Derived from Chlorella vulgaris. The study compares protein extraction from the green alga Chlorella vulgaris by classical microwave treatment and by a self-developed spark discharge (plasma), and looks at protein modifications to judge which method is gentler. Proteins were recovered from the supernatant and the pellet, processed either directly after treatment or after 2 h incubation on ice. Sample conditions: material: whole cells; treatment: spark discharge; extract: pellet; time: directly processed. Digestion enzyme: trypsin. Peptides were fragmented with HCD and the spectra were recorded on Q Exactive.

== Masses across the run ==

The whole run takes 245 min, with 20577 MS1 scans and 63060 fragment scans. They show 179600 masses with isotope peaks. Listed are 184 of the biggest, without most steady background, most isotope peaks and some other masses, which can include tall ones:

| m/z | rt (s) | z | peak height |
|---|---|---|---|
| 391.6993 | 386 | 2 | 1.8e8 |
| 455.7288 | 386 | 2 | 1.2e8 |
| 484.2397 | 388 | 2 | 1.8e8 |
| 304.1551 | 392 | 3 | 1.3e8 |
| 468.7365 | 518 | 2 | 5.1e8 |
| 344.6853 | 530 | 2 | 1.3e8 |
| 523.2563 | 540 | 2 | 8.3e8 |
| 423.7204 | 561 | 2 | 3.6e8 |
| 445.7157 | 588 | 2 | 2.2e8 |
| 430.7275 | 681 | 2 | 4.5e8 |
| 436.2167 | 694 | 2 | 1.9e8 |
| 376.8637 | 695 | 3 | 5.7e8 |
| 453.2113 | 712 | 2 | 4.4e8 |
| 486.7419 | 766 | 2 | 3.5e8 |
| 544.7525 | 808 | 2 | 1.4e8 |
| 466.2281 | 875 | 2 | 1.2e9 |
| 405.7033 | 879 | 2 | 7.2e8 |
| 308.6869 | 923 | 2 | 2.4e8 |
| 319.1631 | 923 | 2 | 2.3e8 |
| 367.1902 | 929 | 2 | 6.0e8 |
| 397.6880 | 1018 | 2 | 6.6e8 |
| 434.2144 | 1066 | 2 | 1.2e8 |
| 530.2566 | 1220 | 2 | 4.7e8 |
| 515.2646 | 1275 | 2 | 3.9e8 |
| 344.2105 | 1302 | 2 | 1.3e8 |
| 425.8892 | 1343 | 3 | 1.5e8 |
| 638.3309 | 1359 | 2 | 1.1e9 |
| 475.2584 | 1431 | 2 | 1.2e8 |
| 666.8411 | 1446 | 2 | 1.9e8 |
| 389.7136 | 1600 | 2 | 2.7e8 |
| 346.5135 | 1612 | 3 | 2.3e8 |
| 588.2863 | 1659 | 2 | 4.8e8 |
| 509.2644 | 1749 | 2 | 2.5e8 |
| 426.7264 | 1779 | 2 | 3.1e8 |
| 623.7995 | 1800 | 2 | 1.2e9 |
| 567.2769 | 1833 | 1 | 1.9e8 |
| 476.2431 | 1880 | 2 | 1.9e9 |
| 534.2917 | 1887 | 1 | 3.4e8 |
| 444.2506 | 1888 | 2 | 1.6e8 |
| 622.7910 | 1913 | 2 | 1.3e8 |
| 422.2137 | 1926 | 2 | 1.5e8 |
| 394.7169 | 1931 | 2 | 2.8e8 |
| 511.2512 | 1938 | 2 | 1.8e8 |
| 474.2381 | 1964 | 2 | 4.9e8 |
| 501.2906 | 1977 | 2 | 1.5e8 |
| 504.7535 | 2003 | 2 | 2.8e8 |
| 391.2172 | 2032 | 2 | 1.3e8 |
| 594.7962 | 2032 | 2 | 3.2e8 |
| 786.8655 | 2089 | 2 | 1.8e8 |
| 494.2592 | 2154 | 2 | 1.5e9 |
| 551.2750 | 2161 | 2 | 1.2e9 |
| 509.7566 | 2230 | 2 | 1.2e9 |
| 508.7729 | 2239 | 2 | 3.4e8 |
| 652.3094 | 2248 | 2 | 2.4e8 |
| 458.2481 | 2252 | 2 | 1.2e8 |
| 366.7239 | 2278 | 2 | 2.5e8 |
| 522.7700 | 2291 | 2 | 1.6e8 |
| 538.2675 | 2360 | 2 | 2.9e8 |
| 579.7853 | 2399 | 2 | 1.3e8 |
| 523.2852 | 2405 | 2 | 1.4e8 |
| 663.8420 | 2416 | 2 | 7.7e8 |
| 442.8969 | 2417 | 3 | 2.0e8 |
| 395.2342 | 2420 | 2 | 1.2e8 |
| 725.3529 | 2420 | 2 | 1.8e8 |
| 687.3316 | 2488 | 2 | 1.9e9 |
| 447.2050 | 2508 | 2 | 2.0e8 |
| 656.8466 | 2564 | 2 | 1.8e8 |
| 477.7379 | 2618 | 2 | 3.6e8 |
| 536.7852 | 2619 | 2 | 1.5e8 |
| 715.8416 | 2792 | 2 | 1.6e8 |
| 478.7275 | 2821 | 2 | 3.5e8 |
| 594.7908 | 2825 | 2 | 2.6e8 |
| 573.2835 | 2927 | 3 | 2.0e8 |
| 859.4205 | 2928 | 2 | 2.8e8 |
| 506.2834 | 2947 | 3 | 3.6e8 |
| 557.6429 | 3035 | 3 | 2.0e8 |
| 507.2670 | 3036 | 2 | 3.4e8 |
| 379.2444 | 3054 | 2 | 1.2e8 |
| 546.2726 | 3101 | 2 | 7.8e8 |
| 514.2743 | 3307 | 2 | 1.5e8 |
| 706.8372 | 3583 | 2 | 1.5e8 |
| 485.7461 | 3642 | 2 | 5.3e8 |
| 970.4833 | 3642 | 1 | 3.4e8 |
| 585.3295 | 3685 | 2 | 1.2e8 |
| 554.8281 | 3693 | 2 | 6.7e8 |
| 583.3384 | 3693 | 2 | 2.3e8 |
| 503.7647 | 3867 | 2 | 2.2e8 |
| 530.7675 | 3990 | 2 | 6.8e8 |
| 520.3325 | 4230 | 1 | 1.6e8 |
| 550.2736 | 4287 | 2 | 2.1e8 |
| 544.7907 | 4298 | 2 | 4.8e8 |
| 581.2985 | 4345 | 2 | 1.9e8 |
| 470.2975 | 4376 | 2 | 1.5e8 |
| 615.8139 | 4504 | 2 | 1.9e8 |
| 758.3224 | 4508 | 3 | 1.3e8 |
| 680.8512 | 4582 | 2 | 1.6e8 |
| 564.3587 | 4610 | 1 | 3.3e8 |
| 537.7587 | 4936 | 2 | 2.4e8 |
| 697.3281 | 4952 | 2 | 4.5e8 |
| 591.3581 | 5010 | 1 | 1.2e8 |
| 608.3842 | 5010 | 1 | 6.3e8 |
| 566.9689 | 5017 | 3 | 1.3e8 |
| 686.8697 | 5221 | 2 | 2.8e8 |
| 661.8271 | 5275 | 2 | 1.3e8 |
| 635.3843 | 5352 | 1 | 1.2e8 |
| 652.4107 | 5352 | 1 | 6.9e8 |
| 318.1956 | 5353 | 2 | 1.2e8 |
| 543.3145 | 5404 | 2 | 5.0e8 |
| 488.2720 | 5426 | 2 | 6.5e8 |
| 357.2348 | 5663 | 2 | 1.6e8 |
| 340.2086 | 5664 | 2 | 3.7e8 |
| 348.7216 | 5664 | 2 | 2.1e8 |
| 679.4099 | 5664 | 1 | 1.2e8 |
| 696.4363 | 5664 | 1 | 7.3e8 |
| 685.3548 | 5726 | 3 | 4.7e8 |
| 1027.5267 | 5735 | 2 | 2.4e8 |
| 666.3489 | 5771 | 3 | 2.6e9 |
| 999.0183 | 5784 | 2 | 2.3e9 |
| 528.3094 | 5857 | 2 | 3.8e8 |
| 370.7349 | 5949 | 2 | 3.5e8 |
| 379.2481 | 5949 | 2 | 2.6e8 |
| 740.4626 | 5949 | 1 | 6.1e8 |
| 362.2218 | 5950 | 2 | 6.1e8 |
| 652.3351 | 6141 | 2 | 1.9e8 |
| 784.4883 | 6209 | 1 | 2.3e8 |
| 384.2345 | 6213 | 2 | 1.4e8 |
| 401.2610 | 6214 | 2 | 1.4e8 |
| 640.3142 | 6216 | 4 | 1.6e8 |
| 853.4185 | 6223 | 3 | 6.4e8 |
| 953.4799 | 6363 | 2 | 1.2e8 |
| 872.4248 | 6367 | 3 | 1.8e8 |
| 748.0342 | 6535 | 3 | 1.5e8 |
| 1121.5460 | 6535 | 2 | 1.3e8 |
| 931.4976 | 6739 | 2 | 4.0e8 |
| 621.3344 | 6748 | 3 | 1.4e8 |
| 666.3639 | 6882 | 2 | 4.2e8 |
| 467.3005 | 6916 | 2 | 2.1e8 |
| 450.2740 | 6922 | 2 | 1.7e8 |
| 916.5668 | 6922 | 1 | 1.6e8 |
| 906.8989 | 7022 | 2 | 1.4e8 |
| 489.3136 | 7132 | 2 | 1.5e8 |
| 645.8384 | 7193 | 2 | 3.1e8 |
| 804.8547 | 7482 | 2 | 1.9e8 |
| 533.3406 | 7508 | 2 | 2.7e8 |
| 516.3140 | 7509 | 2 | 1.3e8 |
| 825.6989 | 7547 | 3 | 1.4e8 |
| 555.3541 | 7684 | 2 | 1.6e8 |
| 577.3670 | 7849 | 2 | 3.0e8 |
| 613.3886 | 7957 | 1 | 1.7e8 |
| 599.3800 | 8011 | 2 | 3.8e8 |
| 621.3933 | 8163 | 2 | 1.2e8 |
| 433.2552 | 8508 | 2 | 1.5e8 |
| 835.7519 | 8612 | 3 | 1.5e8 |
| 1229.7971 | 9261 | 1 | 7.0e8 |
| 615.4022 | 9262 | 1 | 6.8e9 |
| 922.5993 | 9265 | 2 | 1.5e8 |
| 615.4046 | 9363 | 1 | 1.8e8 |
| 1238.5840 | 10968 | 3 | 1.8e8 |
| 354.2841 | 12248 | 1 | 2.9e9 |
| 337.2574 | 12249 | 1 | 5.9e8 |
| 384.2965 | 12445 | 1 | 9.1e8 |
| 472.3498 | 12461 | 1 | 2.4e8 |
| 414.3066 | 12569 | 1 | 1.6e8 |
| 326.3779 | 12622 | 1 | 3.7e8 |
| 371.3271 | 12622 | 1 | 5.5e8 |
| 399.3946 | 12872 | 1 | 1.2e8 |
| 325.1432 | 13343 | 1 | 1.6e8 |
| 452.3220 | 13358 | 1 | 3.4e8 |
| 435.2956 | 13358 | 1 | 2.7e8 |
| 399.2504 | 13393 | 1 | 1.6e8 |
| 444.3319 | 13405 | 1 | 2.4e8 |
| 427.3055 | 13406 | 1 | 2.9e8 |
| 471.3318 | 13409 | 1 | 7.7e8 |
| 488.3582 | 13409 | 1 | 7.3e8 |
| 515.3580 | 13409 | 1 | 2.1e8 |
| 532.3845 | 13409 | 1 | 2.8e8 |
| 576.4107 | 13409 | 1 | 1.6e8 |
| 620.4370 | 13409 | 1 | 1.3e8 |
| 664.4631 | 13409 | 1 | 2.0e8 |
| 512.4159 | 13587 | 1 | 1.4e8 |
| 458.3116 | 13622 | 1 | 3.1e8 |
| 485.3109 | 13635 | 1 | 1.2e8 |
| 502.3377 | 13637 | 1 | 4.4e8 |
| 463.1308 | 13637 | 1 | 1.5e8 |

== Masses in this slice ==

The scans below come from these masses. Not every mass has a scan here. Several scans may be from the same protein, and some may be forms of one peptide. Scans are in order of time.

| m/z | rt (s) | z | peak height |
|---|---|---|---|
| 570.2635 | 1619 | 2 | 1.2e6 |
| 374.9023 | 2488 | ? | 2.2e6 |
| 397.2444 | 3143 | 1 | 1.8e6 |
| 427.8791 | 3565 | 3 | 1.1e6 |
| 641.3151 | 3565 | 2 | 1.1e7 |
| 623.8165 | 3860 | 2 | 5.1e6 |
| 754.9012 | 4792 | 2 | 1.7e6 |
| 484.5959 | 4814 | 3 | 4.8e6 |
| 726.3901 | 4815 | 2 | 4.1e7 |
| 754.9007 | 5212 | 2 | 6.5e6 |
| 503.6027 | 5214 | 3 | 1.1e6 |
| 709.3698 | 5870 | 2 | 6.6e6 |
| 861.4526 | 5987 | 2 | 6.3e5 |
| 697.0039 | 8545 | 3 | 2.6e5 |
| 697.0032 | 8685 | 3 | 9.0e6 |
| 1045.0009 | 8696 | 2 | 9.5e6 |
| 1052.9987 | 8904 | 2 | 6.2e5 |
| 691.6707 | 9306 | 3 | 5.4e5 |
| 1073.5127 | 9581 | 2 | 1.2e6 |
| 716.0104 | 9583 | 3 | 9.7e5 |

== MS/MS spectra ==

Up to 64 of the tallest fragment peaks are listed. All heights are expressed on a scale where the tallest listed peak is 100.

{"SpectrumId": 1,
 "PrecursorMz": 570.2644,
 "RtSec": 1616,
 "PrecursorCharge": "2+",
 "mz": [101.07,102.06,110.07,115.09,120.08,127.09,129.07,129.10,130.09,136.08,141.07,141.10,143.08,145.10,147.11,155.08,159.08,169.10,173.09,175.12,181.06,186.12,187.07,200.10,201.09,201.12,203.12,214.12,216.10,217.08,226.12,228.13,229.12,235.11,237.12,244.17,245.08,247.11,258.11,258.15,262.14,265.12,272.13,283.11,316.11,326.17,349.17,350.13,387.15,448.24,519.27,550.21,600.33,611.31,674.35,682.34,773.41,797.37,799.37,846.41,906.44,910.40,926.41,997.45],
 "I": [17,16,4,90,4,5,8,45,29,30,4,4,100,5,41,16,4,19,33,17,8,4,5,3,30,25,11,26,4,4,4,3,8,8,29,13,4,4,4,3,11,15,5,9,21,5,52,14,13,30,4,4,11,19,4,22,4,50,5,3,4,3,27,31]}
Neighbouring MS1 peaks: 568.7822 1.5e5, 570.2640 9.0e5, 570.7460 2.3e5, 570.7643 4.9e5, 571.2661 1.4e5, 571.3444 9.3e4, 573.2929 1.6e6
Fragment matches:
y1	147.11
y2	262.14
y3	349.17
y4	448.24
y5	611.31
y6	682.34
y7	797.37
y8	926.41
y9	997.45
b2	143.08
b3	214.12
y1-H2O	129.10
y1-NH3	130.09
a2	115.09
a3	186.12
DA-CO internal	159.08
AE-CO internal	173.09
DA internal	187.07
AE internal	201.09
ED-CO internal	217.08
AY internal	235.11
ED internal	245.08
AAE internal	272.13
AED internal	316.11
DAY internal	350.13
AAED internal	387.15
immonium E	102.06
immonium Y	136.08
Sequences that fit:
* AAAEDAYVSDK, secure
Protein: Ribulose bisphosphate carboxylase small subunit, chloroplastic (RBCS, A0A9D4YWU3)

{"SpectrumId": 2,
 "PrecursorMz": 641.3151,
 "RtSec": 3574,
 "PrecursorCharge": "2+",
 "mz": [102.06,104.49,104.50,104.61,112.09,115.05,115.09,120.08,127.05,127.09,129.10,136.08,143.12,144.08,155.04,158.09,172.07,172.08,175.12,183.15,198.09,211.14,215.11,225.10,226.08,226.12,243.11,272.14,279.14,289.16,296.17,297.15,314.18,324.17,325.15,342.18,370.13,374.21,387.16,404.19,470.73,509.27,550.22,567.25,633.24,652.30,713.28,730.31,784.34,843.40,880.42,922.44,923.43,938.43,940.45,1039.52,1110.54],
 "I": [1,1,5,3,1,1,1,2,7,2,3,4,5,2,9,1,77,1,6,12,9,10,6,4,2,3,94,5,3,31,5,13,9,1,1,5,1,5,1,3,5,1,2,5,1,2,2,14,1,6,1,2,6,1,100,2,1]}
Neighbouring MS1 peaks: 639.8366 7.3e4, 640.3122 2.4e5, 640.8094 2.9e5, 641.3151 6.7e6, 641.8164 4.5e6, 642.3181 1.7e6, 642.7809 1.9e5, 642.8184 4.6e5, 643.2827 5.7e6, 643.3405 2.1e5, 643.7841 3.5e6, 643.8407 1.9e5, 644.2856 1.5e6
Fragment matches:
y1	175.12
y2	289.16
y3	404.19
y4	567.25
y5	730.31
y6	843.40
y7	940.45
y7(2+)	470.73
y8	1039.52
b2	172.07
b3	243.11
b4	342.18
y1-NH3	158.09
y2-NH3	272.14
y3-NH3	387.16
y4-NH3	550.22
y7-H2O	922.44
y7-NH3	923.43
b2-NH3	155.04
b3-H2O	225.10
b3-NH3	226.08
b4-H2O	324.17
b4-NH3	325.15
a2	144.08
a3	215.11
a4	314.18
PL-CO internal	183.15
PL internal	211.14
PLY internal	374.21
PLYYD internal	652.30
immonium R-NH3	112.09
immonium Y	136.08
Sequences that fit:
* GNAVPLYYDNR, secure
Protein: Ribulose bisphosphate carboxylase small subunit, chloroplastic (RBCS, A0A9D4YWU3)

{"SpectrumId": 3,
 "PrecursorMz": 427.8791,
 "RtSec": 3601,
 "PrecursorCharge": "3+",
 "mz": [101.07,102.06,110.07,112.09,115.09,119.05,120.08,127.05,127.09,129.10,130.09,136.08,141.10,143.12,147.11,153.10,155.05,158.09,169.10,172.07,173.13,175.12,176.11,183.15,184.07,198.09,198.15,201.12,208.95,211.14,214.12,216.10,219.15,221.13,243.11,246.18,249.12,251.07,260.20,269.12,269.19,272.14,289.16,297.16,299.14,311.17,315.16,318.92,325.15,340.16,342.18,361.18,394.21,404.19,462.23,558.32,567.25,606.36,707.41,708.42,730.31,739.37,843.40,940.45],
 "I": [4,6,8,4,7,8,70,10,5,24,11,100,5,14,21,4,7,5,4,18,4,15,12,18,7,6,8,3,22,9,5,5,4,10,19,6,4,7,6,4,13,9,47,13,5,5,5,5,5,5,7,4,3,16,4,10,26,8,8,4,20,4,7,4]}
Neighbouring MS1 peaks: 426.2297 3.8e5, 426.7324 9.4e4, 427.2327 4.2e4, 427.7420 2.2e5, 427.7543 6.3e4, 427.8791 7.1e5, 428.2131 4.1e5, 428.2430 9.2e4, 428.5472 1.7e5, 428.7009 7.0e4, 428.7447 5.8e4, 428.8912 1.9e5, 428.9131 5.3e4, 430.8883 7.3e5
Same neutral mass as scan 2, in a different charge state and at about the same time. Shared peaks include scan 2's b4, y1, y2, y3, y4, y5, y6 and y7.
Fragment matches:
y1	175.12
y2	289.16
y3	404.19
y4	567.25
y5	730.31
y6	843.40
y7	940.45
b2	172.07
b3	243.11
b4	342.18
y1-NH3	158.09
y2-NH3	272.14
b2-NH3	155.05
b4-NH3	325.15
PL-CO internal	183.15
PL internal	211.14
immonium R-NH3	112.09
immonium Y	136.08
Sequences that fit:
* GNAVPLYYDNR, secure
Protein: Ribulose bisphosphate carboxylase small subunit, chloroplastic (RBCS, A0A9D4YWU3)

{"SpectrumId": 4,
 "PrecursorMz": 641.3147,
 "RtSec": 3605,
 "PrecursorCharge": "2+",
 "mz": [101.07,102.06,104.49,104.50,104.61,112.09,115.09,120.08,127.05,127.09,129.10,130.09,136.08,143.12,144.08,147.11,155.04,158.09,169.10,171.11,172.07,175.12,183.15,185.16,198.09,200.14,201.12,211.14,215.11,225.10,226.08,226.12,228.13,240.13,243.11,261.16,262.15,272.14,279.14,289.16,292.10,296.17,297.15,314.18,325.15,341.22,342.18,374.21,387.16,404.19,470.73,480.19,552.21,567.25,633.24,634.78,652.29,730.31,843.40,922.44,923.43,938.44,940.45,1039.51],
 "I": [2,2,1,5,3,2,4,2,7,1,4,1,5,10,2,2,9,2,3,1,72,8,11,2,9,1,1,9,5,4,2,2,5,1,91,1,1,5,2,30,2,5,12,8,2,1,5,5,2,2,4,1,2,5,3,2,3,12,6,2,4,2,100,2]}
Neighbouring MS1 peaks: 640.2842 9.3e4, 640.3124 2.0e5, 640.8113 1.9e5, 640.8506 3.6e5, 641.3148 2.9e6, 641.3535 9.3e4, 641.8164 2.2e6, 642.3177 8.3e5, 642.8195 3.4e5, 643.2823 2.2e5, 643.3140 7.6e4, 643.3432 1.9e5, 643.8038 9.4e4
The same neutral mass as scan 3, in a different charge state and at about the same time. The peaks in common include that scan's b4, y1, y2, y3, y4, y5, y6 and y7.
Fragment matches:
y1	175.12
y2	289.16
y3	404.19
y4	567.25
y5	730.31
y6	843.40
y7	940.45
y7(2+)	470.73
y8	1039.51
b2	172.07
b3	243.11
b4	342.18
y1-NH3	158.09
y2-NH3	272.14
y3-NH3	387.16
y7-H2O	922.44
y7-NH3	923.43
b2-NH3	155.04
b3-H2O	225.10
b3-NH3	226.08
b4-NH3	325.15
a2	144.08
a3	215.11
a4	314.18
AV-CO internal	143.12
AV internal	171.11
PL-CO internal	183.15
PL internal	211.14
PLY internal	374.21
PLYYD internal	652.29
immonium R-NH3	112.09
immonium Y	136.08
Sequences that fit:
* GNAVPLYYDNR, secure
Protein: Ribulose bisphosphate carboxylase small subunit, chloroplastic (RBCS, A0A9D4YWU3)

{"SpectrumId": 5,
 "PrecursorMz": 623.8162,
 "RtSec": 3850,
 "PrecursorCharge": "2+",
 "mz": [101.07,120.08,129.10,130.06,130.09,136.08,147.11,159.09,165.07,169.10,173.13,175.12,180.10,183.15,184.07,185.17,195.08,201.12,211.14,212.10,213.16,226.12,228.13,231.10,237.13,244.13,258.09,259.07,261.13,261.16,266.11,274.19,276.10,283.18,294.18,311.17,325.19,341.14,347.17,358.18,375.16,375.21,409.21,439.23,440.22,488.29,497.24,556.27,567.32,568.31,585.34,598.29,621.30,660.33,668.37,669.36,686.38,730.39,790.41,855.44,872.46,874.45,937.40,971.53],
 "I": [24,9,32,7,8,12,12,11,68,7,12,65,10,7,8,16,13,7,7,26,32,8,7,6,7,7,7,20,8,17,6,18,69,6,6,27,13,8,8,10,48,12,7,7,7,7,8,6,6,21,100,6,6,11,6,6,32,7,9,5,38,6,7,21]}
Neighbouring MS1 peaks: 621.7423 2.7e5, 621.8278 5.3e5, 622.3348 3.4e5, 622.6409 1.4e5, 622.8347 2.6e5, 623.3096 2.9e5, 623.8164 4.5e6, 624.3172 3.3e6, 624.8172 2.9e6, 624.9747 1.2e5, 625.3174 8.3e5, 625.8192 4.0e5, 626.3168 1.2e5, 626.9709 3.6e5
Fragment matches:
y1	147.11
y2	261.16
y4	488.29
y5	585.34
y6	686.38
y7	872.46
y8	971.53
b2	276.10
y1-H2O	129.10
y1-NH3	130.09
y2-NH3	244.13
y5-NH3	568.31
y6-H2O	668.37
y6-NH3	669.36
y7-NH3	855.44
b2-CH4SO	212.10
b2-H2O	258.09
b2-NH3	259.07
b3-CH4SO	311.17
a3	347.17
PL-CO internal	183.15
PL internal	211.14
QV internal	228.13
PLN internal	325.19
PLNN internal	439.23
immonium Q	101.07
immonium W	159.09
Sequences that fit:
* M[+15.9949]QVWTPLNNK, secure
Protein: Ribulose bisphosphate carboxylase small subunit, chloroplastic (RBCS, A0A9D4YWU3)

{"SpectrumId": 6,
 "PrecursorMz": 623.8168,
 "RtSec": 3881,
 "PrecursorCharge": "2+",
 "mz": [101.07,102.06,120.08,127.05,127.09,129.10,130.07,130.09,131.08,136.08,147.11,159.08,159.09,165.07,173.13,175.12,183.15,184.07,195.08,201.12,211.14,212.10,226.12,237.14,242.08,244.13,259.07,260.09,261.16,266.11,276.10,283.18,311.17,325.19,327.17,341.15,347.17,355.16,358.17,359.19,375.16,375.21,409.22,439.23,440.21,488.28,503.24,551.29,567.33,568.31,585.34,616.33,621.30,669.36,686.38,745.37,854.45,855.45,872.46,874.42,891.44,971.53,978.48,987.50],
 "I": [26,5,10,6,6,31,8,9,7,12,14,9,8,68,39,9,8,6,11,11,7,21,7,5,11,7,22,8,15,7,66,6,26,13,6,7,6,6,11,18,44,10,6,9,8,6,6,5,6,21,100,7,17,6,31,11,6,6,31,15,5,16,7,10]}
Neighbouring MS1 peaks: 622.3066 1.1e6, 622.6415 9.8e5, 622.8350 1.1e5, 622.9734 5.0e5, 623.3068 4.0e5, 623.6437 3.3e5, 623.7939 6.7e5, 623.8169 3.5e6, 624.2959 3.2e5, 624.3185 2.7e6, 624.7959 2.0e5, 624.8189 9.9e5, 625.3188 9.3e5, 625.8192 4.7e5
Same precursor as scan 5. Shared peaks include that scan's b2, y1, y2, y4, y5, y6, y7 and y8.
Fragment matches:
y1	147.11
y2	261.16
y4	488.28
y5	585.34
y6	686.38
y7	872.46
y8	971.53
b2	276.10
y1-H2O	129.10
y1-NH3	130.09
y2-NH3	244.13
y3-NH3	358.17
y5-NH3	568.31
y6-NH3	669.36
y7-H2O	854.45
b2-CH4SO	212.10
b2-NH3	259.07
b3-CH4SO	311.17
a3	347.17
PL-CO internal	183.15
PL internal	211.14
PLN internal	325.19
PLNN internal	439.23
immonium Q	101.07
immonium W	159.09
y7-H2O M+1	855.45
Sequences that fit:
* M[+15.9949]QVWTPLNNK, secure
Protein: Ribulose bisphosphate carboxylase small subunit, chloroplastic (RBCS, A0A9D4YWU3)

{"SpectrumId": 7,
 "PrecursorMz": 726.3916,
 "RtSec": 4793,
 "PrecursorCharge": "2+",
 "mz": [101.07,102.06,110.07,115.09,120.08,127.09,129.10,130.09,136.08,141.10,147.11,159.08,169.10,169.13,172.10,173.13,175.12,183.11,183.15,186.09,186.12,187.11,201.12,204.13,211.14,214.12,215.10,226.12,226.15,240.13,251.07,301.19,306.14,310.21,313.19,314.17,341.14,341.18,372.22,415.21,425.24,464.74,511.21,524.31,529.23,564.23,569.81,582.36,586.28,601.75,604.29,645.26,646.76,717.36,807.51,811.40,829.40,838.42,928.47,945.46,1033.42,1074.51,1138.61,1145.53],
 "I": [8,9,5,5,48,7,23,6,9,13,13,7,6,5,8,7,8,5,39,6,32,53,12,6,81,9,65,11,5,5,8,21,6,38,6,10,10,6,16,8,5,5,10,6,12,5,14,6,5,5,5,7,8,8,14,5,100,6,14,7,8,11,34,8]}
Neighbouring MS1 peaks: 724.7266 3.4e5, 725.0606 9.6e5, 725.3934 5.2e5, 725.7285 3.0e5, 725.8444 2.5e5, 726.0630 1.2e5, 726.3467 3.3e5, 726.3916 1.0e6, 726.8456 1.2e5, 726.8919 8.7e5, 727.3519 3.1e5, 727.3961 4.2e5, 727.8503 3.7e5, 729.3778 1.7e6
Fragment matches:
y1	147.11
y2	204.13
y3	301.19
y6	604.29
y8	829.40
y8(2+)	415.21
y9	928.47
y9(2+)	464.74
y11	1138.61
y11(2+)	569.81
b2	215.10
b3	314.17
b5	524.31
y1-H2O	129.10
y1-NH3	130.09
y2-H2O	186.12
y6-H2O	586.28
y8-H2O	811.40
a2	187.11
VPL internal	310.21
PQD internal	341.14
PQDST internal	529.23
immonium Q	101.07
Sequences that fit:
* DVVPLVPQDSTPGK, secure
Protein: Fungal lipase-type domain-containing protein (D9Q98_002686, A0A9D4YZI9)

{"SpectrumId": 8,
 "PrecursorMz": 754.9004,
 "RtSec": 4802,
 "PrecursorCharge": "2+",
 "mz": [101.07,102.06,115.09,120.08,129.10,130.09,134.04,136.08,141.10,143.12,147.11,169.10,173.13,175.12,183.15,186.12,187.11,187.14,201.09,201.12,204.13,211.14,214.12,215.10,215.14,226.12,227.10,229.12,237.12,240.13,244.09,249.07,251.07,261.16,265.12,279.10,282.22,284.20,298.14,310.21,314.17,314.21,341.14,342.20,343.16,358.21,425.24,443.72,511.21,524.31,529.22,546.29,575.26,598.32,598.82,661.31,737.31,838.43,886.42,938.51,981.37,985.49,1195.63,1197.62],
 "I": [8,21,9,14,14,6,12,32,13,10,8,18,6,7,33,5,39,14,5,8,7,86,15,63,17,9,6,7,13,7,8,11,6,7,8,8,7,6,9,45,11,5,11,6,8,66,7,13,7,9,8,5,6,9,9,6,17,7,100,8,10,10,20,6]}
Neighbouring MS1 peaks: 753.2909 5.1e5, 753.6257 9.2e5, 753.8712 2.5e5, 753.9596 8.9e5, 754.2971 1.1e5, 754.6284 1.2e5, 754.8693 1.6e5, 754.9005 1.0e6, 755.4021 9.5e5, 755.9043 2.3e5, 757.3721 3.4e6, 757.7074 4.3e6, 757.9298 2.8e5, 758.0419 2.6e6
Fragment matches: nothing assigned
Sequences that fit: no reliable match

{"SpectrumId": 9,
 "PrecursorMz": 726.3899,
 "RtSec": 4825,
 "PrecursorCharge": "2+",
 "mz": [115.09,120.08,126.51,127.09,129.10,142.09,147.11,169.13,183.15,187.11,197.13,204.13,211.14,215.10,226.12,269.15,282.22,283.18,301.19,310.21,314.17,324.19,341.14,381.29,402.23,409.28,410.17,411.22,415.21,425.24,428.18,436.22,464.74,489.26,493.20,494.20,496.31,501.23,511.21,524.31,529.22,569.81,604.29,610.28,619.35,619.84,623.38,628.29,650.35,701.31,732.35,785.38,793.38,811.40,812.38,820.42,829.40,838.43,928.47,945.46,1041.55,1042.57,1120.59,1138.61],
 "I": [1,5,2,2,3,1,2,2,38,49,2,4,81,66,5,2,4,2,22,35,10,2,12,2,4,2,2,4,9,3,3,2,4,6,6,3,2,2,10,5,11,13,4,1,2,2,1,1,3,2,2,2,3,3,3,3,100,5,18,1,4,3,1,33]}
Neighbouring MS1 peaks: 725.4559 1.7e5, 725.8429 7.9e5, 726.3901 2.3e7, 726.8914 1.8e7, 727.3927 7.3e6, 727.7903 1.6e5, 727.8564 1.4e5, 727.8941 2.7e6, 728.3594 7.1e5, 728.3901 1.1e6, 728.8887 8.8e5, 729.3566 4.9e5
The same precursor as scan 7. Shared peaks include scan 7's y3, y6, y8, y8(2+), y9, y9(2+), y11 and y11(2+).
Fragment matches:
y1	147.11
y2	204.13
y3	301.19
y4	402.23
y5	489.26
y6	604.29
y7	732.35
y8	829.40
y8(2+)	415.21
y9	928.47
y9(2+)	464.74
y10	1041.55
y11	1138.61
y11(2+)	569.81
y12(2+)	619.35
b2	215.10
b3	314.17
b4	411.22
b5	524.31
b6	623.38
y1-H2O	129.10
y3-H2O	283.18
y8-H2O	811.40
y8-NH3	812.38
y11-H2O	1120.59
a2	187.11
a5	496.31
VP-CO internal	169.13
PL-CO internal	183.15
VP internal	197.13
PL internal	211.14
PQ internal	226.12
VPL internal	310.21
PQD internal	341.14
VVPL internal	409.28
PQDS internal	428.18
PQDST internal	529.22
PLVPQD internal	650.35
y12(2+) M+1	619.84
Sequences that fit:
* DVVPLVPQDSTPGK, secure
Protein: Fungal lipase-type domain-containing protein (D9Q98_002686, A0A9D4YZI9)

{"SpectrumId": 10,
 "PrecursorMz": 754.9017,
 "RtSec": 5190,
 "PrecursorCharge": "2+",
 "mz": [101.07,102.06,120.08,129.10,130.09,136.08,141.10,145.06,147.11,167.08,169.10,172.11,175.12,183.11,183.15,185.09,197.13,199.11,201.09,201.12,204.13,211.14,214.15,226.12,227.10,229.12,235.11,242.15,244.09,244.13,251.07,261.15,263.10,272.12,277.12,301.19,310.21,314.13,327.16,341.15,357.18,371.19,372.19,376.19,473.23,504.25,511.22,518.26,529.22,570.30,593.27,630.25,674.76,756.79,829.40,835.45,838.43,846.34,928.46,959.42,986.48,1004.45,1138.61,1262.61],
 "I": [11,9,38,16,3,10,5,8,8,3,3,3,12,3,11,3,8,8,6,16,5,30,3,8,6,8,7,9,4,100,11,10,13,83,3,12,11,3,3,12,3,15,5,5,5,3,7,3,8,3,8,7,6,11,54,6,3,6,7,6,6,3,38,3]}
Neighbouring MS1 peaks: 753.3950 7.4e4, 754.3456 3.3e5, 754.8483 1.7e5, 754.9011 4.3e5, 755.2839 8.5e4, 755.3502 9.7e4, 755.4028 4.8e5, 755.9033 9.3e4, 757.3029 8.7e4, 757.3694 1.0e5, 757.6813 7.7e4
Relative to scan 7, this peptide measures about 57.02 Da heavier. The peaks in common include that scan's y1, y2, y3, y8 and y11. Moved by the same mass: that scan's b2 to 272.12, b3 to 371.19.
Fragment matches:
y1	147.11
y2	204.13
y3	301.19
y8	829.40
y11	1138.61
b2	272.12
b3	371.19
y1-H2O	129.10
y1-NH3	130.09
a1	145.06
a2	244.13
PL-CO internal	183.15
VP internal	197.13
TP internal	199.11
PL internal	211.14
PQ internal	226.12
QD internal	244.09
VPL internal	310.21
PQD internal	341.15
PQDST internal	529.22
immonium Q	101.07
Sequences that fit:
* [+57.0215]-DVVPLVPQDSTPGK, favoured
Protein: Fungal lipase-type domain-containing protein (D9Q98_002686, A0A9D4YZI9), if the peptide is right

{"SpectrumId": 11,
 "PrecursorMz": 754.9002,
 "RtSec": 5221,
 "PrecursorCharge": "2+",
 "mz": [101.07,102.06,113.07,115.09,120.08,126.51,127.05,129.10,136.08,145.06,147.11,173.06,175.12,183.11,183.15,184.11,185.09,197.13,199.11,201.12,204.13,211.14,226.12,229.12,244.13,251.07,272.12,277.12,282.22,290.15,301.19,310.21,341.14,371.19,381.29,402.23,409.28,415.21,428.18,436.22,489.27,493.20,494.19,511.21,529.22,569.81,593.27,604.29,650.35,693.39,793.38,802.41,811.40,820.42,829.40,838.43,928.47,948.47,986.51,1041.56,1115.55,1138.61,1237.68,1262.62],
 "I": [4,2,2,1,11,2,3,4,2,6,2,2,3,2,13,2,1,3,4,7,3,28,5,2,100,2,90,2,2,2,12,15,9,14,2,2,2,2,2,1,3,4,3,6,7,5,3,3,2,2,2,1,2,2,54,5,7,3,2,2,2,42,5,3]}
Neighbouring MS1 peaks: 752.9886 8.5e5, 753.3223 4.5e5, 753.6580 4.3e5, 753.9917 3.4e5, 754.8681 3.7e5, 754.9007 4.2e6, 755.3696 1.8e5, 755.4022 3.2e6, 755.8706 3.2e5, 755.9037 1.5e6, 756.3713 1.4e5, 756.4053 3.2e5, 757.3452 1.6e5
Relative to scan 7, the neutral mass is about 57.02 Da heavier. Recurring here: scan 7's y2, y3, y6, y8, y8(2+), y9, y11 and y11(2+). Moved by the same mass: that scan's b2 to 272.12, b3 to 371.19.
Fragment matches:
y1	147.11
y2	204.13
y3	301.19
y4	402.23
y5	489.27
y6	604.29
y8	829.40
y8(2+)	415.21
y9	928.47
y10	1041.56
y11	1138.61
y11(2+)	569.81
y12	1237.68
b1	173.06
b2	272.12
b3	371.19
y1-H2O	129.10
y8-H2O	811.40
a1	145.06
a2	244.13
PL-CO internal	183.15
VP internal	197.13
TP internal	199.11
PL internal	211.14
PQ internal	226.12
VPL internal	310.21
PQD internal	341.14
VVPL internal	409.28
PQDS internal	428.18
PQDST internal	529.22
PLVPQD internal	650.35
immonium Q	101.07
Sequences that fit:
* [+57.0215]-DVVPLVPQDSTPGK, probable
Protein: Fungal lipase-type domain-containing protein (D9Q98_002686, A0A9D4YZI9)

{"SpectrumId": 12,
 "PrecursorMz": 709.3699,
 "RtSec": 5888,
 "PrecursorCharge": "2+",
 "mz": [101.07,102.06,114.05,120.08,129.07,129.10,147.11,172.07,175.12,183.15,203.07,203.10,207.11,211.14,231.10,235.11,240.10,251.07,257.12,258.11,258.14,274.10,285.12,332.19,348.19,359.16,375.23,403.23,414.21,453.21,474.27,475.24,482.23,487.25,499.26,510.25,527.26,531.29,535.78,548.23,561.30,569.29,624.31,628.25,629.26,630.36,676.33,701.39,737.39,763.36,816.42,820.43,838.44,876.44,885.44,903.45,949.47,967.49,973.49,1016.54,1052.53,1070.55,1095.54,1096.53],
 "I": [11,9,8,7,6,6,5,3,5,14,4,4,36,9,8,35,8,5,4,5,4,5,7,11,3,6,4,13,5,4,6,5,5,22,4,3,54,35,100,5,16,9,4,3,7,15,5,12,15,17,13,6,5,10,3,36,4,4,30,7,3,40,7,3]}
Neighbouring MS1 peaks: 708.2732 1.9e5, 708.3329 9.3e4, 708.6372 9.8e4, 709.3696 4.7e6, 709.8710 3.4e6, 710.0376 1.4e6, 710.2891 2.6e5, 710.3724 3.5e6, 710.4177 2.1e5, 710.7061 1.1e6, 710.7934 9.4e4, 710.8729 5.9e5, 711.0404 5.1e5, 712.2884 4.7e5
Fragment matches:
y1	175.12
y3	375.23
y5	561.30
y6	676.33
y7	763.36
y8	876.44
y9	973.49
y9(2+)	487.25
y10	1070.55
y10(2+)	535.78
b2	235.11
b3	348.19
y10-H2O	1052.53
a2	207.11
LP-CO internal	183.15
SD internal	203.07
LP internal	211.14
PPLSD internal	510.25
immonium E	102.06
immonium F	120.08
Sequences that fit:
* SFLPPLSDGEISR, secure
Protein: Ribulose bisphosphate carboxylase small subunit, chloroplastic (RBCS, A0A9D4YWU3)

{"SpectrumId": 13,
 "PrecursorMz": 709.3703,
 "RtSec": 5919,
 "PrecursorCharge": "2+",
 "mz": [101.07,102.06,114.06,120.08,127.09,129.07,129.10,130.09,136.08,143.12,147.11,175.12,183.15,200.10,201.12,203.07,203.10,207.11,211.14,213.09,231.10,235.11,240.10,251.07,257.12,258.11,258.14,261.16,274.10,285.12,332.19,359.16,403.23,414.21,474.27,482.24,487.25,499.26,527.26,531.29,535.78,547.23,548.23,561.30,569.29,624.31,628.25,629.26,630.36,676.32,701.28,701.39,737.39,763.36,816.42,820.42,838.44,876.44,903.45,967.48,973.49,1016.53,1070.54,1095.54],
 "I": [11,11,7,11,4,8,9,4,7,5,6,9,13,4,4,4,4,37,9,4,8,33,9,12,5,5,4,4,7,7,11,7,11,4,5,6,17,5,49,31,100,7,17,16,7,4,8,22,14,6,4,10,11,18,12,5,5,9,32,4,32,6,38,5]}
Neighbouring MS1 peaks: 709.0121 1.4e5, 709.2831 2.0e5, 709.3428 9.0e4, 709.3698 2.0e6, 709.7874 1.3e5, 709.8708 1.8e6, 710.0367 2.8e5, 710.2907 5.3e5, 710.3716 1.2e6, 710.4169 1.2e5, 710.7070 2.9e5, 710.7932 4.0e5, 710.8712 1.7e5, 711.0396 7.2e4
Same precursor as scan 12. Shared peaks include that scan's y5, y6, y7, y8, y9, y9(2+), y10 and y10(2+).
Fragment matches:
y1	175.12
y5	561.30
y6	676.32
y7	763.36
y8	876.44
y9	973.49
y9(2+)	487.25
y10	1070.54
y10(2+)	535.78
b2	235.11
a2	207.11
LP-CO internal	183.15
LS internal	201.12
SD internal	203.07
LP internal	211.14
immonium E	102.06
immonium F	120.08
Sequences that fit:
* SFLPPLSDGEISR, secure
Protein: Ribulose bisphosphate carboxylase small subunit, chloroplastic (RBCS, A0A9D4YWU3)

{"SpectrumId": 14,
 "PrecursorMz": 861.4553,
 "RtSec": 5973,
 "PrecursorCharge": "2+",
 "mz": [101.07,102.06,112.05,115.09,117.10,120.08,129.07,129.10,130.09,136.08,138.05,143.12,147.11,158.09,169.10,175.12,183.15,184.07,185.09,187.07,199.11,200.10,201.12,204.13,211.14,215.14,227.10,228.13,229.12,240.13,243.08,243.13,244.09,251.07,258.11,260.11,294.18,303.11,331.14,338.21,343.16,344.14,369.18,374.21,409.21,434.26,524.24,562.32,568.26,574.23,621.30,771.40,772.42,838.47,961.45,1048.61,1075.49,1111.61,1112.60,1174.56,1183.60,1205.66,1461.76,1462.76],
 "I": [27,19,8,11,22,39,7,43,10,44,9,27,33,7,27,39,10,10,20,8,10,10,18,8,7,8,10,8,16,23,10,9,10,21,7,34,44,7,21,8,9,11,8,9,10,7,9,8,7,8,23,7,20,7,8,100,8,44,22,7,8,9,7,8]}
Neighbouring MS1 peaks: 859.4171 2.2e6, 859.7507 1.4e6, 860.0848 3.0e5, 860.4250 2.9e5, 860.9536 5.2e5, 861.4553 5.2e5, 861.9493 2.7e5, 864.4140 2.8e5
Fragment matches:
y1	147.11
y4	434.26
y5	562.32
y7	838.47
y9	1048.61
b2	260.11
b3	331.14
b6	574.23
y1-H2O	129.10
y1-NH3	130.09
ADG internal	244.09
AAD internal	258.11
C[+57.0215]AA internal	303.11
ADGV internal	343.16
DGVP internal	369.18
PLY internal	374.21
immonium Q	101.07
immonium Y	136.08
Sequences that fit:
* VC[+57.0215]AADGVPLYLQSSLK with an M+1 precursor, secure
Protein: Fungal lipase-type domain-containing protein (D9Q98_002686, A0A9D4YZI9)

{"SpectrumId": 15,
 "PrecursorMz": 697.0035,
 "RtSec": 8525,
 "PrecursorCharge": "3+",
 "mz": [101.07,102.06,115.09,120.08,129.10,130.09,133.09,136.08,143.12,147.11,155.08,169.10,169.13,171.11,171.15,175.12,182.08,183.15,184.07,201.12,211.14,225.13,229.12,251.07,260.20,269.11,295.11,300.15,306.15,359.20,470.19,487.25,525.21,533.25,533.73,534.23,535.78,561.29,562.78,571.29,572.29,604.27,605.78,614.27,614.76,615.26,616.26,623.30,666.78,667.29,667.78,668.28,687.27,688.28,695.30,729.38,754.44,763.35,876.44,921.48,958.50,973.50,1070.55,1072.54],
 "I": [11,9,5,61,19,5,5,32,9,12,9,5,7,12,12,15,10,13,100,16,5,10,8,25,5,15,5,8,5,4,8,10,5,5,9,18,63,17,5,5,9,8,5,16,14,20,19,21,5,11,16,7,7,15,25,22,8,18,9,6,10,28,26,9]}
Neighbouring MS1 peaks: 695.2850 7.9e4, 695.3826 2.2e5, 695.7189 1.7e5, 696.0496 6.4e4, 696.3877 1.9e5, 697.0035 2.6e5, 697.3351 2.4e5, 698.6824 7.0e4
Against scan 13, this peptide measures about 671.26 Da heavier. Shared peaks include scan 13's y1, y5, y7, y8, y9, y9(2+), y10 and y10(2+).
Fragment matches:
y1	175.12
y5	561.29
y7	763.35
y8	876.44
y9	973.50
y9(2+)	487.25
y10	1070.55
y10(2+)	535.78
b2	295.11
b4	525.21
GEI internal	300.15
immonium E	102.06
immonium F	120.08
Sequences that fit:
* M[+15.9949]FETFSFLPPLSDGEISR, probable
Protein: Ribulose bisphosphate carboxylase small subunit, chloroplastic (RBCS, A0A9D4YWU3)

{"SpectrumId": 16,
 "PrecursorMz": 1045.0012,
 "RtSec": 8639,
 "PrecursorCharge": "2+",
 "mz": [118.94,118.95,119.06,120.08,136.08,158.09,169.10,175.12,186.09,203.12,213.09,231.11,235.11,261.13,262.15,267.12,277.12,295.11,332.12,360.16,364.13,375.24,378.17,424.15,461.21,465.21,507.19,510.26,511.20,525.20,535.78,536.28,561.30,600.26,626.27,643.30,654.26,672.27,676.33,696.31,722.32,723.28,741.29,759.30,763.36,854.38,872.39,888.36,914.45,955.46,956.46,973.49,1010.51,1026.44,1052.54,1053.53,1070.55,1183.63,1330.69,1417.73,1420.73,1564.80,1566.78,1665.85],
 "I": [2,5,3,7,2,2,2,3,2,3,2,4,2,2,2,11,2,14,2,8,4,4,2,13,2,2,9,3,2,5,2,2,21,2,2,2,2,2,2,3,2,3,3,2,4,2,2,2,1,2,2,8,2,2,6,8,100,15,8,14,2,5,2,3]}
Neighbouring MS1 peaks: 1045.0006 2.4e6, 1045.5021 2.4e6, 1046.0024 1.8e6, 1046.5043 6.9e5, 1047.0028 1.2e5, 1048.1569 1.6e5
The same neutral mass as scan 15, in a different charge state, but 2 min later. Shared peaks include that scan's b2, b4, y1, y5, y7, y9, y10 and y10(2+).
Fragment matches:
y1	175.12
y2	262.15
y3	375.24
y5	561.30
y6	676.33
y7	763.36
y9	973.49
y10	1070.55
y10(2+)	535.78
y11	1183.63
y12	1330.69
y13	1417.73
y14	1564.80
y15	1665.85
b2	295.11
b3	424.15
b4	525.20
b5	672.27
b6	759.30
y1-NH3	158.09
y9-NH3	956.46
y10-H2O	1052.54
y10-NH3	1053.53
b2-CH4SO	231.11
b3-CH4SO	360.16
b4-CH4SO	461.21
b4-H2O	507.19
b5-H2O	654.26
b6-H2O	741.29
b7-H2O	888.36
b8-CH4SO	955.46
a2	267.12
FS internal	235.11
FE internal	277.12
FET internal	378.17
PPLSD internal	510.26
immonium F	120.08
y10(2+) M+1	536.28
Sequences that fit:
* M[+15.9949]FETFSFLPPLSDGEISR, secure
Protein: Ribulose bisphosphate carboxylase small subunit, chloroplastic (RBCS, A0A9D4YWU3)

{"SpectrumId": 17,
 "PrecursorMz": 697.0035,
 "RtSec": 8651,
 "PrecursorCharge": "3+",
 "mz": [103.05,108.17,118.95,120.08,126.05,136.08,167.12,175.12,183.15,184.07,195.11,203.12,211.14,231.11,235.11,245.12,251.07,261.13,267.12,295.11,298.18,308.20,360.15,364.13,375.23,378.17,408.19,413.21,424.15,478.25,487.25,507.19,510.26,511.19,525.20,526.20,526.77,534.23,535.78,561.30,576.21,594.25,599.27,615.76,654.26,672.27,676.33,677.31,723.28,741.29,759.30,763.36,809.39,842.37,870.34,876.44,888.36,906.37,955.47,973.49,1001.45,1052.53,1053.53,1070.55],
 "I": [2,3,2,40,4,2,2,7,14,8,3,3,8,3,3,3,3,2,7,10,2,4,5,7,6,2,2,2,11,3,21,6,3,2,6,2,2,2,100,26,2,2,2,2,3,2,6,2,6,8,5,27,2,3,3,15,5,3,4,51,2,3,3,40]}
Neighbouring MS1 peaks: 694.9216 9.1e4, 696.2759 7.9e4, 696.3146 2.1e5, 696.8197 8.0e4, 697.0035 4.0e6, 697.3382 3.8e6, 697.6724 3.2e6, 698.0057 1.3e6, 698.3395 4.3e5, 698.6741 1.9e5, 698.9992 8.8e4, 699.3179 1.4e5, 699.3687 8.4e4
The same precursor as scan 15, but 2 min later. Shared peaks include that scan's y1, y5, y7, y8, y9, y9(2+), y10 and y10(2+).
Fragment matches:
y1	175.12
y3	375.23
y5	561.30
y6	676.33
y7	763.36
y8	876.44
y9	973.49
y9(2+)	487.25
y10	1070.55
y10(2+)	535.78
b2	295.11
b3	424.15
b4	525.20
b5	672.27
b6	759.30
b7	906.37
y2-NH3	245.12
y9-H2O(2+)	478.25
y10-H2O	1052.53
y10-H2O(2+)	526.77
b2-CH4SO	231.11
b3-CH4SO	360.15
b4-H2O	507.19
b5-H2O	654.26
b6-H2O	741.29
b7-CH4SO	842.37
b7-H2O	888.36
b8-H2O	1001.45
a2	267.12
PP-CO internal	167.12
LP-CO internal	183.15
PP internal	195.11
LP internal	211.14
FS internal	235.11
PLS internal	298.18
LPP internal	308.20
FET internal	378.17
PLSD internal	413.21
PPLSD internal	510.26
PLSDGE internal	599.27
immonium F	120.08
y10-H2O M+1	1053.53
Sequences that fit:
* M[+15.9949]FETFSFLPPLSDGEISR, secure
Protein: Ribulose bisphosphate carboxylase small subunit, chloroplastic (RBCS, A0A9D4YWU3)

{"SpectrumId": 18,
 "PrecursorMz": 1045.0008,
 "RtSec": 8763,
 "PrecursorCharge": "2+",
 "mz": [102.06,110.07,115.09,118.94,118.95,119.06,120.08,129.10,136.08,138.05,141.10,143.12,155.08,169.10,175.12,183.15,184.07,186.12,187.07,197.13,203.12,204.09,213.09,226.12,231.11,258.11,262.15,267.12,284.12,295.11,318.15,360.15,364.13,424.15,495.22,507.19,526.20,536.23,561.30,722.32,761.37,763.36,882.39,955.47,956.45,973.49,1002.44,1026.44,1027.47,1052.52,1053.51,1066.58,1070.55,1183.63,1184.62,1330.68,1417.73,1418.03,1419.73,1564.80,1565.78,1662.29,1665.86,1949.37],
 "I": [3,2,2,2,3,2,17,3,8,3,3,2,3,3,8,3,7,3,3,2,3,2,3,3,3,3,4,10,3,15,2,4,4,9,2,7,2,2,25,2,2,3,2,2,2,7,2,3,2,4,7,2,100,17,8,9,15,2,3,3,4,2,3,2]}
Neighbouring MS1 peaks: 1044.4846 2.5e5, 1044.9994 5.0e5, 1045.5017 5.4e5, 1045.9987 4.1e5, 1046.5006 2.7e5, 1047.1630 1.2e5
The same precursor as scan 16, but 2 min later. The peaks in common include scan 16's y5, y7, y9, y10, y11, y13, y14 and y15.
Fragment matches:
y1	175.12
y2	262.15
y5	561.30
y7	763.36
y9	973.49
y10	1070.55
y11	1183.63
y13	1417.73
y14	1564.80
y15	1665.86
b2	295.11
b3	424.15
b2-CH4SO	231.11
b3-CH4SO	360.15
b4-H2O	507.19
a2	267.12
GE internal	187.07
immonium E	102.06
immonium F	120.08
Sequences that fit:
* M[+15.9949]FETFSFLPPLSDGEISR, secure
Protein: Ribulose bisphosphate carboxylase small subunit, chloroplastic (RBCS, A0A9D4YWU3)

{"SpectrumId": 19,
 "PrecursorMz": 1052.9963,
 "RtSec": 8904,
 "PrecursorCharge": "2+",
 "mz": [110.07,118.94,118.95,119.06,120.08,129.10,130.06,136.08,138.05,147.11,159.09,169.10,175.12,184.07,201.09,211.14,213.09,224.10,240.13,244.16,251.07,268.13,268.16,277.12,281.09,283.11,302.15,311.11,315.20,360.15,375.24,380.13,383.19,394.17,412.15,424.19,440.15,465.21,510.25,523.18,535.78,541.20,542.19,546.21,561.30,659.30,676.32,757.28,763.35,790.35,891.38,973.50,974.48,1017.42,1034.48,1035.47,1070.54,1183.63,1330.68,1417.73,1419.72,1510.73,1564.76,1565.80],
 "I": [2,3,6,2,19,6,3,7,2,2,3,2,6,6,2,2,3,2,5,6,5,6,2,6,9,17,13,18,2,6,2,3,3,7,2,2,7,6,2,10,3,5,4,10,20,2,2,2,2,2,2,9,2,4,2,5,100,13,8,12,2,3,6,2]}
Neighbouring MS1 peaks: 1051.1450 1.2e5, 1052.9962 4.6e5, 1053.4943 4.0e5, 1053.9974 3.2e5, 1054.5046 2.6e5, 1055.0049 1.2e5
Compared with scan 15, the neutral mass is about 15.99 Da heavier. The peaks in common include scan 15's y1, y5, y7, y9, y10 and y10(2+). Shifted by that mass: that scan's b2 to 311.11, b4 to 541.20.
Fragment matches:
y1	175.12
y3	375.24
y5	561.30
y6	676.32
y7	763.35
y9	973.50
y10	1070.54
y10(2+)	535.78
y11	1183.63
y12	1330.68
y13	1417.73
b2	311.11
b3	440.15
b4	541.20
y6-NH3	659.30
b4-H2O	523.18
b6-H2O	757.28
a2	283.11
a3	412.15
LP internal	211.14
FE internal	277.12
PPLSD internal	510.25
immonium F	120.08
Sequences that fit:
* M[+31.9898]FETFSFLPPLSDGEISR, probable
Protein: Ribulose bisphosphate carboxylase small subunit, chloroplastic (RBCS, A0A9D4YWU3)

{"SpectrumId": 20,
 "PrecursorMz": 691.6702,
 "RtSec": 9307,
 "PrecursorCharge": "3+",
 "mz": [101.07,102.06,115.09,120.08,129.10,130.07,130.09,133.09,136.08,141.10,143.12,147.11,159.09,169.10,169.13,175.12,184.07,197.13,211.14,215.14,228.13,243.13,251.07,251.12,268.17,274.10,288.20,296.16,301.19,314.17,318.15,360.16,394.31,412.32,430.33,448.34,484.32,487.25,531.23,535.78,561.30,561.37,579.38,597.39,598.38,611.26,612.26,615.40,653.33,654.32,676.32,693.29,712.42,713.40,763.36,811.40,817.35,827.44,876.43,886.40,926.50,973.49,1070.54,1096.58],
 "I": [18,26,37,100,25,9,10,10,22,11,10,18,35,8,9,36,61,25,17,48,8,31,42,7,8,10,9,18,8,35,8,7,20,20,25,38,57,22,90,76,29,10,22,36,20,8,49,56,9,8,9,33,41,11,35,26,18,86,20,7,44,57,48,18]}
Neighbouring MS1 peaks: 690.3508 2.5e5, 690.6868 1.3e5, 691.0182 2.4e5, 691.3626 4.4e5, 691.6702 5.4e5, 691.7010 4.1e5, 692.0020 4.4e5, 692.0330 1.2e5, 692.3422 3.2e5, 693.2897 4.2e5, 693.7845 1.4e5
Compared with scan 18, this peptide measures about 16.00 Da lighter. The peaks in common include scan 18's y1, y5, y7, y9 and y10.
Fragment matches:
y1	175.12
y5	561.30
y6	676.32
y7	763.36
y8	876.43
y9	973.49
y9(2+)	487.25
y10	1070.54
y10(2+)	535.78
a2	251.12
immonium E	102.06
immonium F	120.08
Sequences that fit:
* MFETFSFLPPLSDGEISR, probable
Protein: Ribulose bisphosphate carboxylase small subunit, chloroplastic (RBCS, A0A9D4YWU3)

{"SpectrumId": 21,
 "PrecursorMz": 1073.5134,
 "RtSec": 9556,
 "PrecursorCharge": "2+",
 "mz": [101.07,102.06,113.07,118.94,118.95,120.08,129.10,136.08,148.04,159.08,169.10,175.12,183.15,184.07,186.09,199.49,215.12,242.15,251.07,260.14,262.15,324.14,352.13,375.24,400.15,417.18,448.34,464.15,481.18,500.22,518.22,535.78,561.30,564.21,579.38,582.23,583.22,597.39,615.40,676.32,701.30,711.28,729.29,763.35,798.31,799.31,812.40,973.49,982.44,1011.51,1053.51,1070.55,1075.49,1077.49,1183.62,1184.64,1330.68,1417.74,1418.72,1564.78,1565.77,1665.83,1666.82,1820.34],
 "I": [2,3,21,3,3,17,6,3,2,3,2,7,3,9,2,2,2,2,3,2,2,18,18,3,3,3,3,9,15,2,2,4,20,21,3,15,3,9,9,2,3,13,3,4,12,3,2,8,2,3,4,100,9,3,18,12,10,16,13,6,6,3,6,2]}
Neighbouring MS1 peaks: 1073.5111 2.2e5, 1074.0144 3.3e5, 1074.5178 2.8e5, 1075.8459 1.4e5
Against scan 15, this peptide measures about 57.02 Da heavier. The peaks in common include that scan's y1, y5, y7, y9, y10 and y10(2+). Moved by the same mass: scan 15's b2 to 352.13, b4 to 582.23.
Fragment matches:
y1	175.12
y2	262.15
y3	375.24
y5	561.30
y6	676.32
y7	763.35
y9	973.49
y10	1070.55
y10(2+)	535.78
y11	1183.62
y12	1330.68
y13	1417.74
y14	1564.78
y15	1665.83
b2	352.13
b3	481.18
b4	582.23
b5	729.29
y10-NH3	1053.51
b3-CH4SO	417.18
b4-CH4SO	518.22
b4-H2O	564.21
b5-H2O	711.28
b6-H2O	798.31
a2	324.14
a5	701.30
immonium E	102.06
immonium F	120.08
y15 M+1	1666.82
Sequences that fit:
* [+57.0215]-M[+15.9949]FETFSFLPPLSDGEISR, favoured
Protein: Ribulose bisphosphate carboxylase small subunit, chloroplastic (RBCS, A0A9D4YWU3), if the peptide is right

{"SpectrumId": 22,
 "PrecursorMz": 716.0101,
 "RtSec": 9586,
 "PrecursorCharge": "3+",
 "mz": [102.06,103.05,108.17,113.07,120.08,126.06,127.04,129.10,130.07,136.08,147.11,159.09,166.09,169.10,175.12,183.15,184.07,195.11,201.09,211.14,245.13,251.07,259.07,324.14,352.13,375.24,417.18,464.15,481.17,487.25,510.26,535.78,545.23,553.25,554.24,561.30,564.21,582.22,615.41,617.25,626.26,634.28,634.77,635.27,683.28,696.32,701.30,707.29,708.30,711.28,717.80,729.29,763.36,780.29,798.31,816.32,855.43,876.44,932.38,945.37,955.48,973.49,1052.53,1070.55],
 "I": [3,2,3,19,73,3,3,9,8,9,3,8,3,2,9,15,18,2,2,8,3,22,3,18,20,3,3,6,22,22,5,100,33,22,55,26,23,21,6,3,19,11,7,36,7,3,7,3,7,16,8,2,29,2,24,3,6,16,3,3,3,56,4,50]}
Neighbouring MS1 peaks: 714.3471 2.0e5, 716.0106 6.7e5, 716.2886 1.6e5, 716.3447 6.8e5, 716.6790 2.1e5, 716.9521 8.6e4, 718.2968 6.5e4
Compared with scan 15, this peptide measures about 57.02 Da heavier. Recurring here: scan 15's y1, y5, y7, y8, y9, y9(2+), y10 and y10(2+). Shifted by that mass: that scan's b2 to 352.13, b4 to 582.22.
Fragment matches:
y1	175.12
y3	375.24
y5	561.30
y7	763.36
y8	876.44
y9	973.49
y9(2+)	487.25
y10	1070.55
y10(2+)	535.78
b2	352.13
b3	481.17
b4	582.22
b5	729.29
b6	816.32
y2-NH3	245.13
y9-H2O	955.48
y10-H2O	1052.53
b3-CH4SO	417.18
b4-H2O	564.21
b5-H2O	711.28
b6-H2O	798.31
a2	324.14
a5	701.30
LP-CO internal	183.15
PP internal	195.11
LP internal	211.14
PPLSD internal	510.26
immonium E	102.06
immonium F	120.08
Sequences that fit:
* [+57.0215]-M[+15.9949]FETFSFLPPLSDGEISR, favoured
Protein: Ribulose bisphosphate carboxylase small subunit, chloroplastic (RBCS, A0A9D4YWU3), if the peptide is right

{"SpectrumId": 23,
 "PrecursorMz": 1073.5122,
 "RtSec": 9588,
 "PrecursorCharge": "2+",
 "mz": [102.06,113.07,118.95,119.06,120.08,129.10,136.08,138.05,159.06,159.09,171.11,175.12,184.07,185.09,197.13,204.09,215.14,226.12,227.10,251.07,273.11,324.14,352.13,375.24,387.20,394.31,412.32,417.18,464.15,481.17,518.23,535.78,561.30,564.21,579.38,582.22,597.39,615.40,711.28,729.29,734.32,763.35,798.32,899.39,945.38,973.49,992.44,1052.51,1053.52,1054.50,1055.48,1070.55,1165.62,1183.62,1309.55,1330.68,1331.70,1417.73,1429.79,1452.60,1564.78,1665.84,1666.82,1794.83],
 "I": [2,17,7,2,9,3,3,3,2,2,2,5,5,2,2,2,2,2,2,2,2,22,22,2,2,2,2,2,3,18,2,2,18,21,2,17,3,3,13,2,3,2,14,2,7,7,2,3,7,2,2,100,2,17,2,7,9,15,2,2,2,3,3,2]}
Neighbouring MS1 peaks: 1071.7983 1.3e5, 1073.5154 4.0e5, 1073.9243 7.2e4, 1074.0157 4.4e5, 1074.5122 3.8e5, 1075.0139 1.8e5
Compared with scan 15, the neutral mass is about 57.02 Da heavier. The peaks in common include that scan's y1, y5, y7, y9, y10 and y10(2+). Shifted by that mass: scan 15's b2 to 352.13, b4 to 582.22.
Fragment matches:
y1	175.12
y3	375.24
y5	561.30
y7	763.35
y9	973.49
y10	1070.55
y10(2+)	535.78
y11	1183.62
y12	1330.68
y13	1417.73
y14	1564.78
y15	1665.84
b2	352.13
b3	481.17
b4	582.22
b5	729.29
y10-NH3	1053.52
y11-H2O	1165.62
b3-CH4SO	417.18
b4-CH4SO	518.23
b4-H2O	564.21
b5-H2O	711.28
b6-H2O	798.32
b7-CH4SO	899.39
b7-H2O	945.38
a2	324.14
immonium E	102.06
immonium F	120.08
Sequences that fit:
* [+57.0215]-M[+15.9949]FETFSFLPPLSDGEISR, favoured
Protein: Ribulose bisphosphate carboxylase small subunit, chloroplastic (RBCS, A0A9D4YWU3), if the peptide is right

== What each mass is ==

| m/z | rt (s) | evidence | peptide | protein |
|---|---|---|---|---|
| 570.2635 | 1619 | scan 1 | AAAEDAYVSDK | RBCS |
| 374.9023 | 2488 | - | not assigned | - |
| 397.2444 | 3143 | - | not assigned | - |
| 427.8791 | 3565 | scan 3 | GNAVPLYYDNR | RBCS |
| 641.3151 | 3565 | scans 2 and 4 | GNAVPLYYDNR | RBCS |
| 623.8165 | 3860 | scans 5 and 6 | M[+15.9949]QVWTPLNNK | RBCS |
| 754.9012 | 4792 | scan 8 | not assigned | - |
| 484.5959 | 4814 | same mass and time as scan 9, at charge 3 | DVVPLVPQDSTPGK | Fungal lipase-type domain-containing protein (A0A9D4YZI9) |
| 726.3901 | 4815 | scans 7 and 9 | DVVPLVPQDSTPGK | Fungal lipase-type domain-containing protein (A0A9D4YZI9) |
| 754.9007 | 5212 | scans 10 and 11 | [+57.0215]-DVVPLVPQDSTPGK | Fungal lipase-type domain-containing protein (A0A9D4YZI9) |
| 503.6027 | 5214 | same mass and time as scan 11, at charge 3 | [+57.0215]-DVVPLVPQDSTPGK | Fungal lipase-type domain-containing protein (A0A9D4YZI9) |
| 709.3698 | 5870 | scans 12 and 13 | SFLPPLSDGEISR | RBCS |
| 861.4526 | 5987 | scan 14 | VC[+57.0215]AADGVPLYLQSSLK with an M+1 precursor | Fungal lipase-type domain-containing protein (A0A9D4YZI9) |
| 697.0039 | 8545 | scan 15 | M[+15.9949]FETFSFLPPLSDGEISR | RBCS |
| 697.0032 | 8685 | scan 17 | M[+15.9949]FETFSFLPPLSDGEISR | RBCS |
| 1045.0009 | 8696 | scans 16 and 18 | M[+15.9949]FETFSFLPPLSDGEISR | RBCS |
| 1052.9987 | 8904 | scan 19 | M[+31.9898]FETFSFLPPLSDGEISR | RBCS |
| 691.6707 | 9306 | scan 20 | MFETFSFLPPLSDGEISR | RBCS |
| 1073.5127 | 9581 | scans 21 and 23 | [+57.0215]-M[+15.9949]FETFSFLPPLSDGEISR (uncertain) | RBCS, if the peptide is right |
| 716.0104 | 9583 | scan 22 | [+57.0215]-M[+15.9949]FETFSFLPPLSDGEISR (uncertain) | RBCS, if the peptide is right |

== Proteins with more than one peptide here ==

- Scans 1, 2, 3, 4, 5, 6, 12, 13, 15, 16, 17, 18, 19 and 20: 5 peptides of Ribulose bisphosphate carboxylase small subunit, chloroplastic (RBCS, A0A9D4YWU3). These scans cover residues 40-67, 84-94 and 101-111 of its 180 residues. Scans 21, 22 and 23 may belong here too.
- Scans 7, 9, 11 and 14: 2 peptides of Fungal lipase-type domain-containing protein (D9Q98_002686, A0A9D4YZI9). These scans cover residues 270-283 and 336-351 of its 434 residues. Scan 10 may belong here too.